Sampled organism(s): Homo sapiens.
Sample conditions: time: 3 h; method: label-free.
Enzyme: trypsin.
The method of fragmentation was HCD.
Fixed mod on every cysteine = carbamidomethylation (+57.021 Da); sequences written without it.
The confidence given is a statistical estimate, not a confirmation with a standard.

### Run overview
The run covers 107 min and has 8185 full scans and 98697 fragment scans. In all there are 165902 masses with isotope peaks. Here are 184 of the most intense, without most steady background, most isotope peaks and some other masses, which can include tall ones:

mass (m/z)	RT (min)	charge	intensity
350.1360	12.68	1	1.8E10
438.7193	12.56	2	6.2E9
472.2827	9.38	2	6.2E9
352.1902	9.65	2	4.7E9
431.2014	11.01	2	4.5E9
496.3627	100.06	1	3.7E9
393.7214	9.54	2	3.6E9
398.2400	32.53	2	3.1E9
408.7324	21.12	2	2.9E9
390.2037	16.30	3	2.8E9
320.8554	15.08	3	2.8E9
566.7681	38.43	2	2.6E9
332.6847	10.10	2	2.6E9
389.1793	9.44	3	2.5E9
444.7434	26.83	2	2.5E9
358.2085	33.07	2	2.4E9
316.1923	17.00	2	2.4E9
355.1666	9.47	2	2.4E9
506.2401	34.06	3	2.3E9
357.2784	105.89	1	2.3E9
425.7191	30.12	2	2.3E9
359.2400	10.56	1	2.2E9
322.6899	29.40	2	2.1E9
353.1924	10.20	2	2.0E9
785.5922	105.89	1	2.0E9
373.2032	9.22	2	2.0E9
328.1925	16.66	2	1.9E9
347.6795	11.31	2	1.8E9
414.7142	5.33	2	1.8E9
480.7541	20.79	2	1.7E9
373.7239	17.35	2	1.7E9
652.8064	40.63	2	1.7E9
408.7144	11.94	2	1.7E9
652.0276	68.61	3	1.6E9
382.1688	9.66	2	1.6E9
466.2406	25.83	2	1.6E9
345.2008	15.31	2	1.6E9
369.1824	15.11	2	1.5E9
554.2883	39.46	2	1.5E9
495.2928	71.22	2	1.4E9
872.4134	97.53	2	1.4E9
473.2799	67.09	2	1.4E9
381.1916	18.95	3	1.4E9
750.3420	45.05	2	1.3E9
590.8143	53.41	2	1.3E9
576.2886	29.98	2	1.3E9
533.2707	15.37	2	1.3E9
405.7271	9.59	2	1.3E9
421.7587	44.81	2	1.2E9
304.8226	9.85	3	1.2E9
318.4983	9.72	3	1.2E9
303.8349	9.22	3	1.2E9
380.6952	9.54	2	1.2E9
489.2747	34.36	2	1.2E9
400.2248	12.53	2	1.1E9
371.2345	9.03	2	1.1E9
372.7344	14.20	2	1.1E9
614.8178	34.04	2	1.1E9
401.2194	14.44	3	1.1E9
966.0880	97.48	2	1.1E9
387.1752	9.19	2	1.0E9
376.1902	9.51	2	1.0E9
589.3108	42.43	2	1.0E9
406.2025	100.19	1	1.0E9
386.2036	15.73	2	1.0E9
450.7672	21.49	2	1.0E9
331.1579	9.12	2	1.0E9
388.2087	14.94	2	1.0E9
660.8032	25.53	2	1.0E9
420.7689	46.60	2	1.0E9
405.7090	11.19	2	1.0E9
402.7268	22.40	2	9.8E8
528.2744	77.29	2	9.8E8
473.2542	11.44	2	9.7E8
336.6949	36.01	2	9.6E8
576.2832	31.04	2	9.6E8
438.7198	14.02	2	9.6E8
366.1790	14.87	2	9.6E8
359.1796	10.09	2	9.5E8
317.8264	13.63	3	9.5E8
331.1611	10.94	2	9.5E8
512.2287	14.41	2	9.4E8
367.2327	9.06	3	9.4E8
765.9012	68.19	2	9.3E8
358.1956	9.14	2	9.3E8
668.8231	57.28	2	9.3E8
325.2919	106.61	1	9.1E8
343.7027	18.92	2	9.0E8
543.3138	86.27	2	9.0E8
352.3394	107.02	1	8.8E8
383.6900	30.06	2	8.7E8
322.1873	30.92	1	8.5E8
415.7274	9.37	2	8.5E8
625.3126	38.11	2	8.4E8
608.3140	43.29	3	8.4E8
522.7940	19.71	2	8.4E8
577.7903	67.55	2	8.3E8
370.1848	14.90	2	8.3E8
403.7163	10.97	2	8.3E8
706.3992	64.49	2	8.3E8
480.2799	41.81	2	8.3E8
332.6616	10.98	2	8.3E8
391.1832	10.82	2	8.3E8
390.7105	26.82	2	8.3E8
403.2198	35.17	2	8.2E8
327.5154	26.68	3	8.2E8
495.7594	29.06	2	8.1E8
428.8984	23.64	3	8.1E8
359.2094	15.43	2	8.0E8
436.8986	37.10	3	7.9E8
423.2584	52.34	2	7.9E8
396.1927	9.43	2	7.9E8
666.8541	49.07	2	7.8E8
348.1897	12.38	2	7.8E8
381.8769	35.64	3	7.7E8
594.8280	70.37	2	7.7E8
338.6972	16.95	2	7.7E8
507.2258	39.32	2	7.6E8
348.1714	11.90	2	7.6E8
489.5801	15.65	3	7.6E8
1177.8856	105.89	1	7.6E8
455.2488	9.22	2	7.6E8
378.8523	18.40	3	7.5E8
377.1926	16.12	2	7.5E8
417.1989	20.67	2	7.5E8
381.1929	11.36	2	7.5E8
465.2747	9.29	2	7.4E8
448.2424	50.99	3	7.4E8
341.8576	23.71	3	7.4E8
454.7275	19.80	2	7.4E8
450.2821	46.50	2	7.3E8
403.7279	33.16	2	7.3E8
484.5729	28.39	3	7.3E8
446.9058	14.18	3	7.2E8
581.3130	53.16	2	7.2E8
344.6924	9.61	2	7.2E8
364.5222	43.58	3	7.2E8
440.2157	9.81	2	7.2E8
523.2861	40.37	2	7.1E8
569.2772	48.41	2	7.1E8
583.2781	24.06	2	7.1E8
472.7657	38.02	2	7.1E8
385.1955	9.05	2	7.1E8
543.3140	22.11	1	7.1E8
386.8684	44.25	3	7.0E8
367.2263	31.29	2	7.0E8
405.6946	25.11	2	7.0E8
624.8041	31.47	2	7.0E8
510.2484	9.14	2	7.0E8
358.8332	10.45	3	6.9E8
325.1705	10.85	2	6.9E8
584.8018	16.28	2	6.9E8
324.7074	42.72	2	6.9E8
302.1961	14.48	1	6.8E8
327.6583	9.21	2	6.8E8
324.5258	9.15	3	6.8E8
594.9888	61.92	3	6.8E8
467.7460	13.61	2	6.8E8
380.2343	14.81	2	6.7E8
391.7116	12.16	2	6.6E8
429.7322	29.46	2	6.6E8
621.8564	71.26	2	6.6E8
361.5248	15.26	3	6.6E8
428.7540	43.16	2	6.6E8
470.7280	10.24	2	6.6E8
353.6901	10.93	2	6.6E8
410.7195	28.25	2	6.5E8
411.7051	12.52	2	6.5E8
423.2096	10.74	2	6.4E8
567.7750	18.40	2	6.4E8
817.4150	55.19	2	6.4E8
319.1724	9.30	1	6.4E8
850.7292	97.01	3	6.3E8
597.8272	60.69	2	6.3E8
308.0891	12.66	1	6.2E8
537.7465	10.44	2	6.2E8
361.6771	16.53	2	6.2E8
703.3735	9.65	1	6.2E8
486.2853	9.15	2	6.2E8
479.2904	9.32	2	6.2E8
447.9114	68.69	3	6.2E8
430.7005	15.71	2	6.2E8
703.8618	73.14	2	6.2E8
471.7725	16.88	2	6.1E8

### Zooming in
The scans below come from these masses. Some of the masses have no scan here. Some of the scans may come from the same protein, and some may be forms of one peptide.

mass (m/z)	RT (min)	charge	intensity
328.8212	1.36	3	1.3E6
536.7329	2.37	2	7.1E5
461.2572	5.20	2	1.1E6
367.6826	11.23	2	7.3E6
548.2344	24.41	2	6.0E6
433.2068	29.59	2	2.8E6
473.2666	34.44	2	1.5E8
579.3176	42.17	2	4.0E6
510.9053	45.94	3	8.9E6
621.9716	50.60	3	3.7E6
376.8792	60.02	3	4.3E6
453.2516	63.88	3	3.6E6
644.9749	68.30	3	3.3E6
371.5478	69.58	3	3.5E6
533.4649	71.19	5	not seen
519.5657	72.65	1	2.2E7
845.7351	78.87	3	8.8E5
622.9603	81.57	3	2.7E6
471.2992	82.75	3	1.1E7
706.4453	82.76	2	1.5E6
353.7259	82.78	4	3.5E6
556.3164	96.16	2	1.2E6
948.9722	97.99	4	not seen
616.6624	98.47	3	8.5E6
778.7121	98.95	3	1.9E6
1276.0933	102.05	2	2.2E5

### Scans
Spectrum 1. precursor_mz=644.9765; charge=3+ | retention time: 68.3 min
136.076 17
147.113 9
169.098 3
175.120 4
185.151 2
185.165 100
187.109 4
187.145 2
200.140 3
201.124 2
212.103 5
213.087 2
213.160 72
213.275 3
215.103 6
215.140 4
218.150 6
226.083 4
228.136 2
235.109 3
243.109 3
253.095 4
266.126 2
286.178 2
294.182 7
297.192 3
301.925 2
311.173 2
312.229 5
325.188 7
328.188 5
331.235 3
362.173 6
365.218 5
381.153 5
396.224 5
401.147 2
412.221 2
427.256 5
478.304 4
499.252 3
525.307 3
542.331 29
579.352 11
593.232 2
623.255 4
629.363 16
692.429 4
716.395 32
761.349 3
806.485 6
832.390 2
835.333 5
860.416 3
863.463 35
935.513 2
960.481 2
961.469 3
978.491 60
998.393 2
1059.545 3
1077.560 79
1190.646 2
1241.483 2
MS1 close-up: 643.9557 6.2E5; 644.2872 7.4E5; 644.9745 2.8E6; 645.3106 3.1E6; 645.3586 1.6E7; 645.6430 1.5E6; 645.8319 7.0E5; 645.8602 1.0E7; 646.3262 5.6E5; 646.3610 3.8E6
Putative peptide: NQGAHDPDYENITLAFK 90%
From: Mast cell-expressed membrane protein 1 (MCEMP1, Q8IX19)
Fragment assignments:
147.113 → y1
294.182 → y2
365.218 → y3
478.304 → y4
579.352 → y5
692.429 → y6
806.485 → y7
935.513 → y8
243.109 → b2
623.255 → b6
835.333 → b8
998.393 → b9
1241.483 → b11
226.083 → b2-NH3
136.076 → imm(Y)
Probable second peptide in the scan: VIVDFSSPNIAK/2 at m/z 645.36, with b2 213.160, y2 218.150, b3 312.229, y3 331.235, b4 427.256, y5 542.331, y6 629.363, y7 716.395, y8 863.463, y9 978.491, y10 1077.560, y11 1190.646

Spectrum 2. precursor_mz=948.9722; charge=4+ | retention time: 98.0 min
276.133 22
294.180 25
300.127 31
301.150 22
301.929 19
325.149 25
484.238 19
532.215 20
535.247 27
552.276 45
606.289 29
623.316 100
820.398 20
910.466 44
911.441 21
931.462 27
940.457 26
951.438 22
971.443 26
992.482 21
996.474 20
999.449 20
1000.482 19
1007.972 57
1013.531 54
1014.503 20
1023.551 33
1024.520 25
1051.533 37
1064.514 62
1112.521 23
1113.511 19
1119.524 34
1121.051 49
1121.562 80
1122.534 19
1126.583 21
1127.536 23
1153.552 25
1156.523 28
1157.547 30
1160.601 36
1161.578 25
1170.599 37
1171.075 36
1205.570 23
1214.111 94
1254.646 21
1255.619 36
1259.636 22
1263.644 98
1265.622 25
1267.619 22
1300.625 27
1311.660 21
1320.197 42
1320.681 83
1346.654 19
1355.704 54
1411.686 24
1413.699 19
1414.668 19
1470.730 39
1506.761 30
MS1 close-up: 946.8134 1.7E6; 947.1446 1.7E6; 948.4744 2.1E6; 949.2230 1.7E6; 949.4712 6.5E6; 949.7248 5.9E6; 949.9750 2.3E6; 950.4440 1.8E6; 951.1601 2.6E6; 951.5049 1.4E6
Putative peptide: (pyro)-QVINNACATQAIVSVLLNCTHQDVHLGETLSEFK 90%
From: Ubiquitin carboxyl-terminal hydrolase isozyme L5 (UCHL5, Q9Y5K5)
Fragment assignments:
294.180 → y2
910.466 → y8
1023.551 → y9
1160.601 → y10
820.398 → y14^2
1007.972 → y17^2
1064.514 → y18^2
1121.051 → y19^2
1170.599 → y20^2
1214.111 → y21^2
1263.644 → y22^2
1320.197 → y23^2
1355.704 → y24^2
552.276 → b5
623.316 → b6
1267.619 → b12
1470.730 → b27^2
999.449 → y17-NH3^2
1161.578 → y20-H2O^2
1254.646 → y22-H2O^2
1311.660 → y23-NH3^2
535.247 → b5-NH3
606.289 → b6-NH3
301.150 → ATQ internal

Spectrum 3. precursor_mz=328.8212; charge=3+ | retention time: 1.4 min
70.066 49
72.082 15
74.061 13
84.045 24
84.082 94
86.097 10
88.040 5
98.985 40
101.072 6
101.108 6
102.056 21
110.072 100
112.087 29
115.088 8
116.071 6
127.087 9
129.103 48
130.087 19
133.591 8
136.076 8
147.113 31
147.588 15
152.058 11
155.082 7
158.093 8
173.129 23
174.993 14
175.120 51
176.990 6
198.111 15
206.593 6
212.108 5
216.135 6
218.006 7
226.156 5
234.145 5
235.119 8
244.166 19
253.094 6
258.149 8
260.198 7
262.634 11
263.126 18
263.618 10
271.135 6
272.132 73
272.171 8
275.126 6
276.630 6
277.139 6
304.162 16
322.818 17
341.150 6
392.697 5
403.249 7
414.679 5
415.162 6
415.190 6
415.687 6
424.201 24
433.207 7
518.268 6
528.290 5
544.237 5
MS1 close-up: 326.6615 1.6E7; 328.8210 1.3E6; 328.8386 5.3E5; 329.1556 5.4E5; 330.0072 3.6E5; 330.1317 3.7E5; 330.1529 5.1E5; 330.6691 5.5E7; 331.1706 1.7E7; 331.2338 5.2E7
Putative peptide: HREEEER 70% or REHEEER 30%
From: Mannosyl-oligosaccharide 1,2-alpha-mannosidase IB (MAN1A2, O60476), if the peptide is right
Fragment assignments (top candidate):
175.120 → y1
304.162 → y2
433.207 → y3
424.201 → y6^2
147.588 → b2^2
212.108 → b3^2
276.630 → b4^2
341.150 → b5^2
158.093 → y1-NH3
415.190 → y3-H2O
544.237 → y4-H2O
415.687 → y6-NH3^2
277.139 → b2-NH3
322.818 → precursor-H2O^3
84.045 → imm(E-H2O)
102.056 → imm(E)
110.072 → imm(H)
112.087 → imm(R-NH3)

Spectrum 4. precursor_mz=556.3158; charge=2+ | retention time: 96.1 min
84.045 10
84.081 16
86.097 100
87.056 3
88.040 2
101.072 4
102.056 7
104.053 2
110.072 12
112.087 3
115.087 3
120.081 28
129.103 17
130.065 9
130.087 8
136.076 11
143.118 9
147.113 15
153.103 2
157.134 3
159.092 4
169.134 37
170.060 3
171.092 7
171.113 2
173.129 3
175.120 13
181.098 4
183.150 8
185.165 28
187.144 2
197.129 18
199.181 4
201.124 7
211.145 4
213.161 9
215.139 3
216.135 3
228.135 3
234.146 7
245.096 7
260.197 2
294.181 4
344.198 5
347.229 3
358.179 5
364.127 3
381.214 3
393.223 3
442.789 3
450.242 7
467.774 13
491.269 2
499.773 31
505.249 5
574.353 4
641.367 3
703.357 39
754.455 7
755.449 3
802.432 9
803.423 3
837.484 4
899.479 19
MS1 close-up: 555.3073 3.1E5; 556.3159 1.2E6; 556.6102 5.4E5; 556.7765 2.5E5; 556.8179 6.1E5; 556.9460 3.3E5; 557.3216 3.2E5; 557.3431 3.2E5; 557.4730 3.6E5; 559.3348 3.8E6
Putative peptide: IPM(ox)LFLFSK 99%
From: ER degradation-enhancing alpha-mannosidase-like protein 3 (EDEM3, Q9BZQ6)
Fragment assignments:
147.113 → y1
234.146 → y2
381.214 → y3
641.367 → y5
754.455 → y6
499.773 → y8^2
211.145 → b2
358.179 → b3
129.103 → y1-H2O
130.087 → y1-NH3
216.135 → y2-H2O
837.484 → y7-CH4SO
467.774 → y8-CH4SO^2
294.181 → b3-CH4SO
183.150 → a2
505.249 → PM(ox)LF internal
84.081 → imm(K-NH3)
86.097 → imm(L/I)
104.053 → imm(M)
120.081 → imm(F)

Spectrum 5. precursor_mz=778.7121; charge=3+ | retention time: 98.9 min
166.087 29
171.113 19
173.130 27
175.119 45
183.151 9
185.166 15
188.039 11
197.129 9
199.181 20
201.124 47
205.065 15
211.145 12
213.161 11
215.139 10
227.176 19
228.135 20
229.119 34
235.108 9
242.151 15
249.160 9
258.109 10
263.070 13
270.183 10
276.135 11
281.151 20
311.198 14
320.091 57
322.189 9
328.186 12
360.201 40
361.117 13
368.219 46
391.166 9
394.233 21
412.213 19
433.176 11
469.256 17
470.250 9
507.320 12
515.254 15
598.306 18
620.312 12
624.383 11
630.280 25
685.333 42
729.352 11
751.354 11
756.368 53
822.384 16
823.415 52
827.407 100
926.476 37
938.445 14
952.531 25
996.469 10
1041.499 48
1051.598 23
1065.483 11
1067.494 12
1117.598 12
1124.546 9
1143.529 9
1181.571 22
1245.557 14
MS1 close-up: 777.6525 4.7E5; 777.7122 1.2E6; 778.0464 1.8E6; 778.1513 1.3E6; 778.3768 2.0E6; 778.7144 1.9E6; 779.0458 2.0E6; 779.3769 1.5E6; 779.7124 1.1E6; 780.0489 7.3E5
Putative peptide: FQSSAVMALQEACEAYLVGLF 70%
From: Histone H3.1 (H3C1, P68431), if the peptide is right
Fragment assignments:
166.087 → y1
276.135 → b2
620.312 → b6
751.354 → b7
822.384 → b8
1124.546 → y10-H2O
433.176 → b4-NH3

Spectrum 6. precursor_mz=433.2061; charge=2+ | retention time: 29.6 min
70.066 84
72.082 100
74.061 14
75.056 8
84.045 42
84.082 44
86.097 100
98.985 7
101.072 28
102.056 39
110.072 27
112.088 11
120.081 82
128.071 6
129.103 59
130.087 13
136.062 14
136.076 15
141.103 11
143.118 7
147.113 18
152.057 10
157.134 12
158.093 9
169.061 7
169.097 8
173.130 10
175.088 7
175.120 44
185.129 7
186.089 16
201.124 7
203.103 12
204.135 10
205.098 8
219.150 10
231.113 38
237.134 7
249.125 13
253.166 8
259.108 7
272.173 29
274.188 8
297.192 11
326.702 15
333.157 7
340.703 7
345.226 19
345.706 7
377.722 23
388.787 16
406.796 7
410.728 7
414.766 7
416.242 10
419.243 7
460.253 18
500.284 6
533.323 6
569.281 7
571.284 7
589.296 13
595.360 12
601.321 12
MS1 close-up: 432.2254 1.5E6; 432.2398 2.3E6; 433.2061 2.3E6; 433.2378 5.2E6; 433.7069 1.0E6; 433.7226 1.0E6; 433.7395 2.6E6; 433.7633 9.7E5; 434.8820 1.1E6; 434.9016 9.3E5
Putative peptide: EFEDAVR 98%
From: ER degradation-enhancing alpha-mannosidase-like protein 3 (EDEM3, Q9BZQ6)
Fragment assignments:
175.120 → y1
274.188 → y2
345.226 → y3
460.253 → y4
589.296 → y5
158.093 → y1-NH3
571.284 → y5-H2O
259.108 → b2-H2O
102.056 → a1
249.125 → a2
72.082 → imm(V)
84.045 → imm(E-H2O)
112.088 → imm(R-NH3)
120.081 → imm(F)

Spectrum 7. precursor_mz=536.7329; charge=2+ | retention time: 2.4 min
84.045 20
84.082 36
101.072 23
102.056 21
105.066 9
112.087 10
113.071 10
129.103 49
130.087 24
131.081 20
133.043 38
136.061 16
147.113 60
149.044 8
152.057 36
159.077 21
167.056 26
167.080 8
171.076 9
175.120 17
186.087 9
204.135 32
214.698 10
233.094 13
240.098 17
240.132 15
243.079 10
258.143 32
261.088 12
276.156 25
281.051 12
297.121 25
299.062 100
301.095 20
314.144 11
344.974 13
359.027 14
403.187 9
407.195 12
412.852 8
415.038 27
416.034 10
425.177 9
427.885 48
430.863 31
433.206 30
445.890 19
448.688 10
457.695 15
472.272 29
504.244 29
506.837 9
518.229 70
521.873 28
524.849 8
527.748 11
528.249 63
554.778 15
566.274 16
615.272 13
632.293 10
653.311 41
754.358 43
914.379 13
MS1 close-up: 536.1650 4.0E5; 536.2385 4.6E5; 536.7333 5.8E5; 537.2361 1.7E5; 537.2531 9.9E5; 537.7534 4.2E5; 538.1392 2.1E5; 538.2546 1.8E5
Putative peptide: ASCTSSTSGSK 99%
From: Glycogen [starch] synthase, muscle (GYS1, P13807)
Fragment assignments:
147.113 → y1
566.274 → y6
653.311 → y7
754.358 → y8
914.379 → y9
457.695 → y9^2
159.077 → b2
129.103 → y1-H2O
130.087 → y1-NH3
448.688 → y9-H2O^2
301.095 → b3-H2O
131.081 → a2
84.082 → imm(K-NH3)
133.043 → imm(C(cam))

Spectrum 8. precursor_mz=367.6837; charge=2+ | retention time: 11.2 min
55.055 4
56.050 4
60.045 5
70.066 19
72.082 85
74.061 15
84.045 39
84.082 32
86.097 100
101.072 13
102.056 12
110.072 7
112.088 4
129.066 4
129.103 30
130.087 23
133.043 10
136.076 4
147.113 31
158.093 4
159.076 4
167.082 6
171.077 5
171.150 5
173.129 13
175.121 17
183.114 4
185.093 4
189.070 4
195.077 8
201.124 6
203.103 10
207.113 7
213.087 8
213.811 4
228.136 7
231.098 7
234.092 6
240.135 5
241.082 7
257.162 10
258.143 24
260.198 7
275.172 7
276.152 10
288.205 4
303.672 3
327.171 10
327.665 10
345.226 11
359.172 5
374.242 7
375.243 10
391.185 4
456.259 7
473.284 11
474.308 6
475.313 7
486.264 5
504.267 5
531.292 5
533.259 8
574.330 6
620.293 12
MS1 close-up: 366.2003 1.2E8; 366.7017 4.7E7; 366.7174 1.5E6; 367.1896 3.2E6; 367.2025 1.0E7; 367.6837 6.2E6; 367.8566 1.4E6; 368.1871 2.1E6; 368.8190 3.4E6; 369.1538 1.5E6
Putative peptide: TCAGGLR 50% or TCAGGIR 50%
From: Molybdate-anion transporter (MFSD5, Q6N075) (or a close relative)
Fragment assignments (top candidate):
175.121 → y1
288.205 → y2
345.226 → y3
473.284 → y5
158.093 → y1-NH3
456.259 → y5-NH3
74.061 → a1
234.092 → a2
359.172 → precursor-NH3^2
228.136 → GGL internal
86.097 → imm(L/I)
112.088 → imm(R-NH3)
133.043 → imm(C(cam))

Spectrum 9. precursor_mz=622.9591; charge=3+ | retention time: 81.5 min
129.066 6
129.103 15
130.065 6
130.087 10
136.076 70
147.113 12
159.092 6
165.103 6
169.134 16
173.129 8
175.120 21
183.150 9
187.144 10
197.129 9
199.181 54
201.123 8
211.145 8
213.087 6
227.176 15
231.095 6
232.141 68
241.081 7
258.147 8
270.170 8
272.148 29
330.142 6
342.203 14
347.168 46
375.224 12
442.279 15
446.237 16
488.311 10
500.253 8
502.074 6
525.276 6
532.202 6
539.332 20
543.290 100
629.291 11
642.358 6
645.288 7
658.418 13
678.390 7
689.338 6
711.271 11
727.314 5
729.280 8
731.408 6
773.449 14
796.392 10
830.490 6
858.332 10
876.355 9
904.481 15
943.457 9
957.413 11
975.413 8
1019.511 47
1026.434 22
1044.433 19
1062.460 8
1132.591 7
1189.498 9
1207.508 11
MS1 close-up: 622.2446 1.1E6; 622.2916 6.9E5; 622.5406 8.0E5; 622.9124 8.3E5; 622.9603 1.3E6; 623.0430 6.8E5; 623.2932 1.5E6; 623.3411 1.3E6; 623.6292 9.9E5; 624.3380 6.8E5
Putative peptide: EEDAFHFVSYVPVN(deam)GR 99%
From: Ubiquitin carboxyl-terminal hydrolase isozyme L5 (UCHL5, Q9Y5K5)
Fragment assignments:
175.120 → y1
232.141 → y2
347.168 → y3
446.237 → y4
543.290 → y5
272.148 → y5^2
642.358 → y6
729.280 → b6
876.355 → b7
1062.460 → b9
330.142 → y3-NH3
241.081 → b2-H2O
711.271 → b6-H2O
957.413 → b8-H2O
1207.508 → b10-H2O
231.095 → a2
169.134 → VP-CO internal
197.129 → VP internal
136.076 → imm(Y)

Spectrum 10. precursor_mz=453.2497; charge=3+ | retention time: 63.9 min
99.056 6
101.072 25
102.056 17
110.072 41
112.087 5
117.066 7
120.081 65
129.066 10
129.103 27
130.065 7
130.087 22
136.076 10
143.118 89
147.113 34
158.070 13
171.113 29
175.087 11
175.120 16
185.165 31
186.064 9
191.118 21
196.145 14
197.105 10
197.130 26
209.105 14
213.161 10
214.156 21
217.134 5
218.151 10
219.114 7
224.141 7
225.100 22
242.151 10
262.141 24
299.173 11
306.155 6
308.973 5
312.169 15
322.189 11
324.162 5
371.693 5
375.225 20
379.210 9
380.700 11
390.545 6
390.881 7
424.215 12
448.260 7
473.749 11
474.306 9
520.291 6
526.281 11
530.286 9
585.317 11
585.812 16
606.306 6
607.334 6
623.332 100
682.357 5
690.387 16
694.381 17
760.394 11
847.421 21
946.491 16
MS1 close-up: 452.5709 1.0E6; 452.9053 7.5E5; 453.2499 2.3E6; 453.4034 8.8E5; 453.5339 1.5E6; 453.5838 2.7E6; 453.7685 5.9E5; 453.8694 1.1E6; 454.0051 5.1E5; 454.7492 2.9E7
Putative peptide: AVQIVSHPFFGR 99%
From: ER degradation-enhancing alpha-mannosidase-like protein 3 (EDEM3, Q9BZQ6)
Fragment assignments:
175.120 → y1
379.210 → y3
526.281 → y4
623.332 → y5
312.169 → y5^2
760.394 → y6
380.700 → y6^2
847.421 → y7
424.215 → y7^2
946.491 → y8
473.749 → y8^2
530.286 → y9^2
171.113 → b2
299.173 → b3
606.306 → y5-NH3
585.317 → y10-H2O^2
585.812 → y10-NH3^2
143.118 → a2
185.165 → IV-CO internal
197.105 → SH-CO internal
213.161 → IV internal
214.156 → QI-CO internal
225.100 → SH internal
242.151 → QI internal
101.072 → imm(Q)
110.072 → imm(H)
112.087 → imm(R-NH3)
120.081 → imm(F)

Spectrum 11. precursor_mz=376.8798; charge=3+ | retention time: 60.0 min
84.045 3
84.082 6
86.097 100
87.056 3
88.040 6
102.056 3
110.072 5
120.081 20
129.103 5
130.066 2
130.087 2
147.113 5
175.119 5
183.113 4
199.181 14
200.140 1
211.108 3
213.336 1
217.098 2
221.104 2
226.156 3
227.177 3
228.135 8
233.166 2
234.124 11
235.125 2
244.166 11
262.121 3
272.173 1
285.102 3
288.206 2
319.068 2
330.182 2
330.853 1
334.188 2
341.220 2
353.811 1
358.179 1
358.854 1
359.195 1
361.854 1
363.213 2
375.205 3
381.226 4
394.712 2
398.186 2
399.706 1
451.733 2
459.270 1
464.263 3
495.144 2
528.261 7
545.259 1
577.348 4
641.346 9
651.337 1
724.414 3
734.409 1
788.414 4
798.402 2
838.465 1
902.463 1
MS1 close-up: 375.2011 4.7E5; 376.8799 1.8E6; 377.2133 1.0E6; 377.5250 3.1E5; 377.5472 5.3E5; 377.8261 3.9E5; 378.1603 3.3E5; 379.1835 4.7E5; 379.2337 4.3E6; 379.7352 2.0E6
Putative peptide: ILNFLM(ox)HPK 99%
From: Protein DEK (DEK, P35659)
Fragment assignments:
147.113 → y1
244.166 → y2
381.226 → y3
528.261 → y4
641.346 → y5
788.414 → y6
394.712 → y6^2
902.463 → y7
451.733 → y7^2
227.177 → b2
341.220 → b3
129.103 → y1-H2O
130.087 → y1-NH3
226.156 → y2-H2O
363.213 → y3-H2O
464.263 → y4-CH4SO
577.348 → y5-CH4SO
724.414 → y6-CH4SO
838.465 → y7-CH4SO
199.181 → a2
200.140 → LN-CO internal
228.135 → LN internal
234.124 → NF-CO internal
262.121 → NF internal
285.102 → M(ox)H internal
375.205 → LNF internal
398.186 → LM(ox)H internal
545.259 → FLM(ox)H internal
84.082 → imm(K-NH3)
86.097 → imm(L/I)
87.056 → imm(N)
110.072 → imm(H)
120.081 → imm(F)

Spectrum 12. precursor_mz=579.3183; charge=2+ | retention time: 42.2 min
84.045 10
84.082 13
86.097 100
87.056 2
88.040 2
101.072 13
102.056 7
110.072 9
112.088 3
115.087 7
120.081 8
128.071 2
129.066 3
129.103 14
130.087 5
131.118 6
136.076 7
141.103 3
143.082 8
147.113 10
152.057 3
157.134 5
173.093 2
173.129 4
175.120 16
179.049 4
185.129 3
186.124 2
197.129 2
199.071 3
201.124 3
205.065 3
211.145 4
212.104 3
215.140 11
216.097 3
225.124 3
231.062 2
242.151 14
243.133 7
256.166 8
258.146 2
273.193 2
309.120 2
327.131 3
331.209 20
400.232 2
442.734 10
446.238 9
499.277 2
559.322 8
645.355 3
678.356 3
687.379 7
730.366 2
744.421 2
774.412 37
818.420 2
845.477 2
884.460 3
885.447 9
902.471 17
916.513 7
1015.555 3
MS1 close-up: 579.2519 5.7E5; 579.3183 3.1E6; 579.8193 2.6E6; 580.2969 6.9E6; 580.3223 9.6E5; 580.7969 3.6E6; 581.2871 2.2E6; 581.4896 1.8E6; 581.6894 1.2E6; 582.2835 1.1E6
Putative peptide: AAIQSQLDGVR 98%
From: Exocyst complex component 3 (EXOC3, O60645)
Fragment assignments:
175.120 → y1
331.209 → y3
446.238 → y4
559.322 → y5
687.379 → y6
774.412 → y7
902.471 → y8
1015.555 → y9
143.082 → b2
256.166 → b3
885.447 → y8-NH3
442.734 → y8-H2O^2
499.277 → y9-H2O^2
115.087 → a2
157.134 → AI-CO internal
185.129 → AI internal
216.097 → QS internal
242.151 → IQ internal
84.045 → imm(Q-NH3)
86.097 → imm(L/I)
88.040 → imm(D)
101.072 → imm(Q)
112.088 → imm(R-NH3)

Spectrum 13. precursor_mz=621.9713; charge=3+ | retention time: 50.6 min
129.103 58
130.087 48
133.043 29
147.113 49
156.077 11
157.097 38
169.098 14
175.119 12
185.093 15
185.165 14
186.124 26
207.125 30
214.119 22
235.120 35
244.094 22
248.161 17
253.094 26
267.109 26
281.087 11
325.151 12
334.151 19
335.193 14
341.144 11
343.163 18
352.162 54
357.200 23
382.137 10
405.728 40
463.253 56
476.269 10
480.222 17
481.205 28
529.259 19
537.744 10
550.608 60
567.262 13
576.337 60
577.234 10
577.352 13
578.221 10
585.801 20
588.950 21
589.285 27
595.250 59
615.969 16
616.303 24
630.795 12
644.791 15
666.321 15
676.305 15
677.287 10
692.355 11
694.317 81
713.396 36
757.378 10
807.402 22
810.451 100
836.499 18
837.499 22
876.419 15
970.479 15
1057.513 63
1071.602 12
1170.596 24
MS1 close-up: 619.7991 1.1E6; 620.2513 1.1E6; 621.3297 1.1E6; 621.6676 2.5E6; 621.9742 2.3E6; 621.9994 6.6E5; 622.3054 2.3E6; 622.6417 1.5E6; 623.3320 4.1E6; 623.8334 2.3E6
Putative peptide: VDHENVISCPHLGASTK 99%
From: D-3-phosphoglycerate dehydrogenase (PHGDH, O43175)
Fragment assignments:
147.113 → y1
248.161 → y2
335.193 → y3
463.253 → y5
576.337 → y6
713.396 → y7
357.200 → y7^2
810.451 → y8
405.728 → y8^2
970.479 → y9
1057.513 → y10
529.259 → y10^2
1170.596 → y11
585.801 → y11^2
692.355 → y13^2
550.608 → y15^3
588.950 → y16^3
352.162 → b3
481.205 → b4
595.250 → b5
694.317 → b6
807.402 → b7
644.791 → b11^2
129.103 → y1-H2O
130.087 → y1-NH3
334.151 → b3-H2O
577.234 → b5-H2O
578.221 → b5-NH3
676.305 → b6-H2O
677.287 → b6-NH3
876.419 → b8-H2O
567.262 → b10-H2O^2
666.321 → a6
615.969 → precursor-H2O^3
616.303 → precursor-NH3^3
186.124 → NV-CO internal
207.125 → PH-CO internal
214.119 → NV internal
235.120 → PH internal
244.094 → EN internal
253.094 → DH internal
267.109 → HE internal
325.151 → ENV-H2O internal
343.163 → ENV internal
382.137 → DHE internal
480.222 → HENV internal
133.043 → imm(C(cam))
589.285 → y16^3+i

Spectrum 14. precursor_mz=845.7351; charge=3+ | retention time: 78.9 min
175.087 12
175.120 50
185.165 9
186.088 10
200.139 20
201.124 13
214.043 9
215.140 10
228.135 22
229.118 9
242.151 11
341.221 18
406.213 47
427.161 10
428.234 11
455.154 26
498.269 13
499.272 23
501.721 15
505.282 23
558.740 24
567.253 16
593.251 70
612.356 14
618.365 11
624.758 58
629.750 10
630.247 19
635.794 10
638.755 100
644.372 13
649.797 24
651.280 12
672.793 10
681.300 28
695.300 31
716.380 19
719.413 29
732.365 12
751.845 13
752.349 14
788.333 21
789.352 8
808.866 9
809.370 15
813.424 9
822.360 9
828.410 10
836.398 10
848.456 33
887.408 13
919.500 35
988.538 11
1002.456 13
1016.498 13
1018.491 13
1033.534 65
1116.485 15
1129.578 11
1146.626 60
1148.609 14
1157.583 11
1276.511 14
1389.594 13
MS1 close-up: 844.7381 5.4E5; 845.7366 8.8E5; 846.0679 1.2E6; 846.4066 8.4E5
Putative peptide: DDSHPVHVDNCILNAETLVCVK 99%
From: Prolyl 3-hydroxylase 1 (P3H1, Q32P28)
Fragment assignments:
406.213 → y3
505.282 → y4
618.365 → y5
719.413 → y6
848.456 → y7
919.500 → y8
1033.534 → y9
1146.626 → y10
455.154 → b4
651.280 → b6
788.333 → b7
887.408 → b8
501.721 → b9^2
1116.485 → b10
558.740 → b10^2
1276.511 → b11
638.755 → b11^2
1389.594 → b12
695.300 → b12^2
751.845 → b13^2
808.866 → b14^2
1016.498 → y9-NH3
1129.578 → y10-NH3
629.750 → b11-H2O^2
630.247 → b11-NH3^2
427.161 → a4
186.088 → NA internal
200.139 → LN-CO internal
215.140 → TL internal
228.135 → LN internal
341.221 → ILN internal
752.349 → b13^2+i
809.370 → b14^2+i

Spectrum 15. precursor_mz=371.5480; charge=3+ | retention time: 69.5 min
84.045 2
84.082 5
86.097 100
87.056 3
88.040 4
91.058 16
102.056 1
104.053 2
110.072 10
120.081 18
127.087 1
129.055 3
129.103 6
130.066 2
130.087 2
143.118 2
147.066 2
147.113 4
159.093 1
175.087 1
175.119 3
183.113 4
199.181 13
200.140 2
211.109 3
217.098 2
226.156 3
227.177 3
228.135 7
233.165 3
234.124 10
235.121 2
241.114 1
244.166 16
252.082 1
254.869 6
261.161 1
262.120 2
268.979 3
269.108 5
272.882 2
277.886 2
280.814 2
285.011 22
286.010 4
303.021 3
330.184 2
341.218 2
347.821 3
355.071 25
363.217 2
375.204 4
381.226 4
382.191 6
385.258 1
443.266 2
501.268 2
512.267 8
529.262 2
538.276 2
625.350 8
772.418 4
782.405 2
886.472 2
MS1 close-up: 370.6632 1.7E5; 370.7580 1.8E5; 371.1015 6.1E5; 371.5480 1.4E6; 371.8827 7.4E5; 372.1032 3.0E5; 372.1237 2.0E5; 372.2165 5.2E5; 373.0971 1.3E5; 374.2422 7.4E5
Relative to scan 11, the neutral mass is about 16.00 Da lighter. Recurring here: that scan's b2, b3, y1, y2 and y3. Shifted by that mass: that scan's y4 to 512.267, y5 to 625.350, y6 to 772.418, y7 to 886.472.
Putative peptide: ILNFLMHPK 99%
From: Protein DEK (DEK, P35659)
Fragment assignments:
147.113 → y1
244.166 → y2
381.226 → y3
512.267 → y4
625.350 → y5
772.418 → y6
886.472 → y7
227.177 → b2
341.218 → b3
129.103 → y1-H2O
130.087 → y1-NH3
226.156 → y2-H2O
363.217 → y3-H2O
199.181 → a2
200.140 → LN-CO internal
228.135 → LN internal
233.165 → FL-CO internal
234.124 → NF-CO internal
235.121 → HP internal
241.114 → MH-CO internal
261.161 → FL internal
262.120 → NF internal
269.108 → MH internal
375.204 → LNF internal
382.191 → LMH internal
529.262 → FLMH internal
84.082 → imm(K-NH3)
86.097 → imm(L/I)
87.056 → imm(N)
104.053 → imm(M)
110.072 → imm(H)
120.081 → imm(F)

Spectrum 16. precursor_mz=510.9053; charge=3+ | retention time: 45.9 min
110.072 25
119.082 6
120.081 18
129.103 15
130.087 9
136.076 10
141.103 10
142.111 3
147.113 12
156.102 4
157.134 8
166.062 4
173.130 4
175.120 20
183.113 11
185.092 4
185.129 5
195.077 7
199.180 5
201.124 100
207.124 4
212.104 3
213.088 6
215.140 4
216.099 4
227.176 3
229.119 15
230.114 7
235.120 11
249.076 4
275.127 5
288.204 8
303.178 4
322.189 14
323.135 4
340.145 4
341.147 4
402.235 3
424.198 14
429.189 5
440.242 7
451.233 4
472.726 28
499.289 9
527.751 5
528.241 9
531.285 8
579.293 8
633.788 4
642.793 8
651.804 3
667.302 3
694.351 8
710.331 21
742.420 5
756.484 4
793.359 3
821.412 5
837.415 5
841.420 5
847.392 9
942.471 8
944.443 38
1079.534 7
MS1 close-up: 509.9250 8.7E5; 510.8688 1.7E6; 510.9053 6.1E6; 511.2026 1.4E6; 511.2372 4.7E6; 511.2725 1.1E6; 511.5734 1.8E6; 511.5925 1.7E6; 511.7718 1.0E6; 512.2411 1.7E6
Putative peptide: DLETQPHMQEFR 99%
From: Prolyl 3-hydroxylase 1 (P3H1, Q32P28)
Fragment assignments:
175.120 → y1
322.189 → y2
451.233 → y3
579.293 → y4
710.331 → y5
847.392 → y6
424.198 → y6^2
944.443 → y7
472.726 → y7^2
651.804 → y10^2
229.119 → b2
527.751 → y8-H2O^2
528.241 → y8-NH3^2
642.793 → y10-H2O^2
667.302 → b6-NH3
201.124 → a2
207.124 → PH-CO internal
212.104 → TQ-H2O internal
230.114 → TQ internal
235.120 → PH internal
110.072 → imm(H)
120.081 → imm(F)

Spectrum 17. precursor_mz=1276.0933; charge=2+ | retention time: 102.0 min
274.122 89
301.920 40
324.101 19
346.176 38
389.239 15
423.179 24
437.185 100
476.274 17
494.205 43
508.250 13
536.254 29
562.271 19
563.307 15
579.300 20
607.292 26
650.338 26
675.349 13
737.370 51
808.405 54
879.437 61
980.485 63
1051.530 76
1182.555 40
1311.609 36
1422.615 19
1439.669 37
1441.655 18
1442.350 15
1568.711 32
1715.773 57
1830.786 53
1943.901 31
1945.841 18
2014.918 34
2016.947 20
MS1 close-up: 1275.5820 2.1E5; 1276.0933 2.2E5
Putative peptide: not identified

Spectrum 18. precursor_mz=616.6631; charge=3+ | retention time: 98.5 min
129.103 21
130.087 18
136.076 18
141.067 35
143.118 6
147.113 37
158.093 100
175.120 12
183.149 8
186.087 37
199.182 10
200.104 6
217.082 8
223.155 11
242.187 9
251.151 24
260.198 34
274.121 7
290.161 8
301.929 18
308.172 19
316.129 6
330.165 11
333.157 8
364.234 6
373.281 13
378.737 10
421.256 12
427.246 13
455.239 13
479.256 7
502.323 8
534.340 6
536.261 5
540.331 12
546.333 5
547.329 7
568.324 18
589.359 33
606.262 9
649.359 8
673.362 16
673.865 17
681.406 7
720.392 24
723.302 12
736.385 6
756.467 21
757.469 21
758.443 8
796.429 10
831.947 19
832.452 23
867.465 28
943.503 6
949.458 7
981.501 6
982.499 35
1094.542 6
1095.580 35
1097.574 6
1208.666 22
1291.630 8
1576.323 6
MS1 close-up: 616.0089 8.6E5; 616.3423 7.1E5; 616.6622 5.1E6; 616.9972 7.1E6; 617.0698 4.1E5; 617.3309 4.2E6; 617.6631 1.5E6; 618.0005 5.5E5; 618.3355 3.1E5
Putative peptide: NAFGLHLIDFMSEILK 99%
From: Condensin complex subunit 2 (NCAPH, Q15003)
Fragment assignments:
147.113 → y1
260.198 → y2
373.281 → y3
502.323 → y4
589.359 → y5
720.392 → y6
867.465 → y7
982.499 → y8
1095.580 → y9
1208.666 → y10
673.362 → y11^2
831.947 → y14^2
186.087 → b2
333.157 → b3
981.501 → b9
129.103 → y1-H2O
130.087 → y1-NH3
242.187 → y2-H2O
316.129 → b3-NH3
736.385 → b7-NH3
158.093 → a2
217.082 → SE internal
223.155 → LH-CO internal
251.151 → LH internal
308.172 → GLH internal
330.165 → SEI internal
364.234 → LHL internal
421.256 → GLHL internal
455.239 → FGLH internal
673.865 → y11^2+i
832.452 → y14^2+i

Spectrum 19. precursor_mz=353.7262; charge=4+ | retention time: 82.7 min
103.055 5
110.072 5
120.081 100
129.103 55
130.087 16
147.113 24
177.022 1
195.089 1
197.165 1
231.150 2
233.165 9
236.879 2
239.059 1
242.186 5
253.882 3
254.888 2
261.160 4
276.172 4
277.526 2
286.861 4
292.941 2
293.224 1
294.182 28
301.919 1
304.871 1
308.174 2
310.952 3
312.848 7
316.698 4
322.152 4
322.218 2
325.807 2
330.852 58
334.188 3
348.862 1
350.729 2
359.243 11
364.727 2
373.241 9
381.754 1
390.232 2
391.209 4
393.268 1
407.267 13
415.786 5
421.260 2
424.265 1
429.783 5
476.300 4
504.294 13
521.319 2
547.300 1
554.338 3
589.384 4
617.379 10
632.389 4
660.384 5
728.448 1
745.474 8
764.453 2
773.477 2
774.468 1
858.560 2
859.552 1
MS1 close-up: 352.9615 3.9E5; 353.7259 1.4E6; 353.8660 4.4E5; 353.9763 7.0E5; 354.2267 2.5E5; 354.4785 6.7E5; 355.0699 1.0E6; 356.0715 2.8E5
Putative peptide: LKPVHGLIFLFK 99%
From: Ubiquitin carboxyl-terminal hydrolase isozyme L5 (UCHL5, Q9Y5K5)
Fragment assignments:
147.113 → y1
294.182 → y2
407.267 → y3
554.338 → y4
242.186 → b2
632.389 → b6
316.698 → b6^2
745.474 → b7
373.241 → b7^2
858.560 → b8
429.783 → b8^2
286.861 → b8^3
129.103 → y1-H2O
130.087 → y1-NH3
276.172 → y2-H2O
728.448 → b7-NH3
364.727 → b7-NH3^2
195.089 → HG internal
233.165 → IF-CO internal
261.160 → IF internal
308.174 → HGL internal
334.188 → PVH internal
391.209 → PVHG internal
421.260 → HGLI internal
504.294 → PVHGL internal
617.379 → PVHGLI internal
110.072 → imm(H)
120.081 → imm(F)

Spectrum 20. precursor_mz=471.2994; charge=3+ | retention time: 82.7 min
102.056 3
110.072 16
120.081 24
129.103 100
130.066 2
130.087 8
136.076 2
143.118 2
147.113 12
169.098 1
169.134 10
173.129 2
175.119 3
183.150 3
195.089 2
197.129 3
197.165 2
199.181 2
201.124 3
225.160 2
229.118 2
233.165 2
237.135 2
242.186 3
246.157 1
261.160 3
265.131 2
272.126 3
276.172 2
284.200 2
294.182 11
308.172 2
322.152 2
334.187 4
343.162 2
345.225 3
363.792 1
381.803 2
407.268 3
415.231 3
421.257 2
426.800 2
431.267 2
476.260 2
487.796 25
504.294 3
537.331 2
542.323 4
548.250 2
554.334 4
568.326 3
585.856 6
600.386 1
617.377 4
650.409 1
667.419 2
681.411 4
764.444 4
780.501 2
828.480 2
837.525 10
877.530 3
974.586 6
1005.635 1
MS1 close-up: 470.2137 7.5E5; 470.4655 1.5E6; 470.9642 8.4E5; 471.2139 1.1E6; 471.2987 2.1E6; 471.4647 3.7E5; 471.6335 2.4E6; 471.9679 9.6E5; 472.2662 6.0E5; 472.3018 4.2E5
Same neutral mass as scan 19, at another charge and at about the same time. Shared peaks include scan 19's b2, y1, y2, y3 and y4.
Putative peptide: LKPVHGLIFLFK 99%
From: Ubiquitin carboxyl-terminal hydrolase isozyme L5 (UCHL5, Q9Y5K5)
Fragment assignments:
147.113 → y1
294.182 → y2
407.268 → y3
554.334 → y4
667.419 → y5
780.501 → y6
837.525 → y7
974.586 → y8
487.796 → y8^2
537.331 → y9^2
585.856 → y10^2
242.186 → b2
1005.635 → b9
129.103 → y1-H2O
130.087 → y1-NH3
276.172 → y2-H2O
225.160 → b2-NH3
308.172 → HGL internal
334.187 → PVH internal
421.257 → HGLI internal
431.267 → GLIF internal
504.294 → PVHGL internal
617.377 → PVHGLI internal
110.072 → imm(H)
120.081 → imm(F)

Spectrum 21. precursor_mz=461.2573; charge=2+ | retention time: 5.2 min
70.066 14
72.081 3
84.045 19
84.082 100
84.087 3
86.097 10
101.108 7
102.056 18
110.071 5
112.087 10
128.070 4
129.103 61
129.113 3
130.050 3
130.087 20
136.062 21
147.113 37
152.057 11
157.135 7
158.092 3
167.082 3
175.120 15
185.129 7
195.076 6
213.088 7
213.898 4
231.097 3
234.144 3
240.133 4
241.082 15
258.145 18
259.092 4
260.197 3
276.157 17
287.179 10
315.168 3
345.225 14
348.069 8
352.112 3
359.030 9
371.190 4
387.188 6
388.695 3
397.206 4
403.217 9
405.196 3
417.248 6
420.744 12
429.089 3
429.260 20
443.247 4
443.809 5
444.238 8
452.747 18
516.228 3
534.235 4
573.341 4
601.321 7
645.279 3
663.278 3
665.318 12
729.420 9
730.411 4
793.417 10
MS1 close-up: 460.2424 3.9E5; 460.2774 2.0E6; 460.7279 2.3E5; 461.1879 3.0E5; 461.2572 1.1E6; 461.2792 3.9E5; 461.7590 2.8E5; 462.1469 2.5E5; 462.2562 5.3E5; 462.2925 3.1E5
Putative peptide: KKEEM(ox)LK 50% or KEKEM(ox)LK 35% or KEEM(ox)LKK 15%
From: Protein DEK (DEK, P35659), if the peptide is right
Fragment assignments (top candidate):
147.113 → y1
260.197 → y2
665.318 → y5
793.417 → y6
397.206 → y6^2
258.145 → b4^2
129.103 → y1-H2O
130.087 → y1-NH3
601.321 → y5-CH4SO
729.420 → y6-CH4SO
388.695 → y6-NH3^2
101.108 → a1
429.260 → precursor-CH4SO^2
452.747 → precursor-NH3^2
387.188 → KEE internal
84.045 → imm(E-H2O)
84.082 → imm(K-NH3)
86.097 → imm(L/I)
102.056 → imm(E)

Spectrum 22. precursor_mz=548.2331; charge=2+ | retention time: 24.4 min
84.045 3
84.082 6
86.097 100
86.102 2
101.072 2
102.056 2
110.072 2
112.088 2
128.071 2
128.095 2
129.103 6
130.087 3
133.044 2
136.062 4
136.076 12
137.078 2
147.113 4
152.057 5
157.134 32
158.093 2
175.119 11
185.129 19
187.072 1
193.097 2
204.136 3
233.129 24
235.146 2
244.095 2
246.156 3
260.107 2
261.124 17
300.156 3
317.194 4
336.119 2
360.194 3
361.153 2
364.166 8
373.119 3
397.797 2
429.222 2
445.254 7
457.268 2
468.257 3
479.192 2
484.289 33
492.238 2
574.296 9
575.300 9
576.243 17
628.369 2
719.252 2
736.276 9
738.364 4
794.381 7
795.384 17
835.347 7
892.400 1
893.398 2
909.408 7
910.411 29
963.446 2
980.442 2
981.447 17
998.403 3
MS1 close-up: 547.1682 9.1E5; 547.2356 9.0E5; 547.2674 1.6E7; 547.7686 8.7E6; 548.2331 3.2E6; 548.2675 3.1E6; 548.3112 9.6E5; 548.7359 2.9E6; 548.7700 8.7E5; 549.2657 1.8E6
Putative peptide: PYVCPDCGK 99%
From: DNA-binding protein REPIN1 (REPIN1, Q9BWE0)
Fragment assignments:
147.113 → y1
204.136 → y2
364.166 → y3
479.192 → y4
576.243 → y5
736.276 → y6
835.347 → y7
998.403 → y8
261.124 → b2
360.194 → b3
129.103 → y1-H2O
130.087 → y1-NH3
719.252 → y6-NH3
233.129 → a2
373.119 → CPD internal
84.082 → imm(K-NH3)
133.044 → imm(C(cam))
136.076 → imm(Y)
137.078 → imm(Y)+i

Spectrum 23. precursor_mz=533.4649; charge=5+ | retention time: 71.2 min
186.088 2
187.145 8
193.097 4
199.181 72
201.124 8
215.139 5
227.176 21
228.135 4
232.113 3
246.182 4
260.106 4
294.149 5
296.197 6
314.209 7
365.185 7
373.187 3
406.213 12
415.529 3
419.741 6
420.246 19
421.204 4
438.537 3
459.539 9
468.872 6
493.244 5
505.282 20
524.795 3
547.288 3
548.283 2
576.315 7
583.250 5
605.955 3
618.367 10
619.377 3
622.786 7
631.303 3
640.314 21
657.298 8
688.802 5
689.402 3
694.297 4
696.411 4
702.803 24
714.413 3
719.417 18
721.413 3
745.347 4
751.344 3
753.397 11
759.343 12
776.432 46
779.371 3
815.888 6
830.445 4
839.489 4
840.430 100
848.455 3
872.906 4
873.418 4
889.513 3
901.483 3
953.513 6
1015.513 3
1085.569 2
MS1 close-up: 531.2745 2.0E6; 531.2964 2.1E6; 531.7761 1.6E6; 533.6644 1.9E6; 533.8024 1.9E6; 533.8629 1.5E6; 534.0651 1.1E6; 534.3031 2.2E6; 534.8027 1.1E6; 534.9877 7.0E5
Against scan 14, this peptide measures about 128.10 Da heavier. Recurring here: that scan's y3, y4, y5, y6 and y7. Moved by the same mass, divided by the ion's charge: that scan's b4 to 583.250 (b5 here), b6 to 779.371 (b7 here), b10^2 to 622.786 (b11^2 here), b11^2 to 702.803 (b12^2 here), b12^2 to 759.343 (b13^2 here).
Putative peptide: KDDSHPVHVDNCILNAETLVCVK 99%
From: Prolyl 3-hydroxylase 1 (P3H1, Q32P28)
Fragment assignments:
246.182 → y2
406.213 → y3
505.282 → y4
618.367 → y5
719.417 → y6
848.455 → y7
583.250 → b5
779.371 → b7
622.786 → b11^2
415.529 → b11^3
702.803 → b12^2
468.872 → b12^3
759.343 → b13^2
815.888 → b14^2
872.906 → b15^2
605.955 → b16^3
830.445 → y7-H2O
901.483 → y8-H2O
694.297 → b12-NH3^2
548.283 → PVHVD internal
Probable second peptide in the scan: LISLFQAM(ox)K/2 at m/z 533.80, with b2 227.176, y2 294.149, b3 314.209, y3 365.185, y4 493.244, y5 640.314, y6 753.397, y7 840.430, y8 953.513

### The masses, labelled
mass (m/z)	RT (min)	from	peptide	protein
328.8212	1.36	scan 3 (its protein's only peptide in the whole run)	HREEEER (uncertain)	MAN1A2, if the peptide is right (rests on one peptide)
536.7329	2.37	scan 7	ASCTSSTSGSK	GYS1
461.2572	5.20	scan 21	KKEEM(ox)LK (uncertain)	DEK, if the peptide is right
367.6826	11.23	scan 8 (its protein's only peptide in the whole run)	TCAGGLR (I or L uncertain)	MFSD5 (or a close relative) (rests on one peptide)
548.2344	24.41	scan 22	PYVCPDCGK	REPIN1
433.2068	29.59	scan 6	EFEDAVR	EDEM3
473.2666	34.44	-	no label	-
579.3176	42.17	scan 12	AAIQSQLDGVR	EXOC3
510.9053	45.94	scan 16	DLETQPHMQEFR	P3H1
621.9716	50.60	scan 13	VDHENVISCPHLGASTK	PHGDH
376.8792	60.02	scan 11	ILNFLM(ox)HPK	DEK
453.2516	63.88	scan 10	AVQIVSHPFFGR	EDEM3
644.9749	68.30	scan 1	NQGAHDPDYENITLAFK	MCEMP1
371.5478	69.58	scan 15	ILNFLMHPK	DEK
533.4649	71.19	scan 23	KDDSHPVHVDNCILNAETLVCVK	P3H1
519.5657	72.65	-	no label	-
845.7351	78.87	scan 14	DDSHPVHVDNCILNAETLVCVK	P3H1
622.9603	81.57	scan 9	EEDAFHFVSYVPVN(deam)GR	UCHL5
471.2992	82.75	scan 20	LKPVHGLIFLFK	UCHL5
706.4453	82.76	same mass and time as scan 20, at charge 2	LKPVHGLIFLFK	UCHL5
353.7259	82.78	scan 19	LKPVHGLIFLFK	UCHL5
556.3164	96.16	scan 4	IPM(ox)LFLFSK	EDEM3
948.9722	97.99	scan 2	(pyro)-QVINNACATQAIVSVLLNCTHQDVHLGETLSEFK	UCHL5
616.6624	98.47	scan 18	NAFGLHLIDFMSEILK	NCAPH
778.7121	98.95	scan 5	FQSSAVMALQEACEAYLVGLF (uncertain)	H3C1, if the peptide is right
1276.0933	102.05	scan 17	no label	-

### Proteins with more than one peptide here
- Scans 2, 9, 19 and 20: 3 peptides of Ubiquitin carboxyl-terminal hydrolase isozyme L5 (UCHL5, Q9Y5K5). These scans cover residues 46-57, 82-115 and 159-174 of its 329 residues.
- Scans 4, 6 and 10: 3 peptides of ER degradation-enhancing alpha-mannosidase-like protein 3 (EDEM3, Q9BZQ6). These scans cover residues 122-128, 649-660 and 762-770 of its 932 residues.
- Scans 14, 16 and 23: 3 peptides of Prolyl 3-hydroxylase 1 (P3H1, Q32P28). These scans cover residues 199-210 and 580-602 of its 736 residues.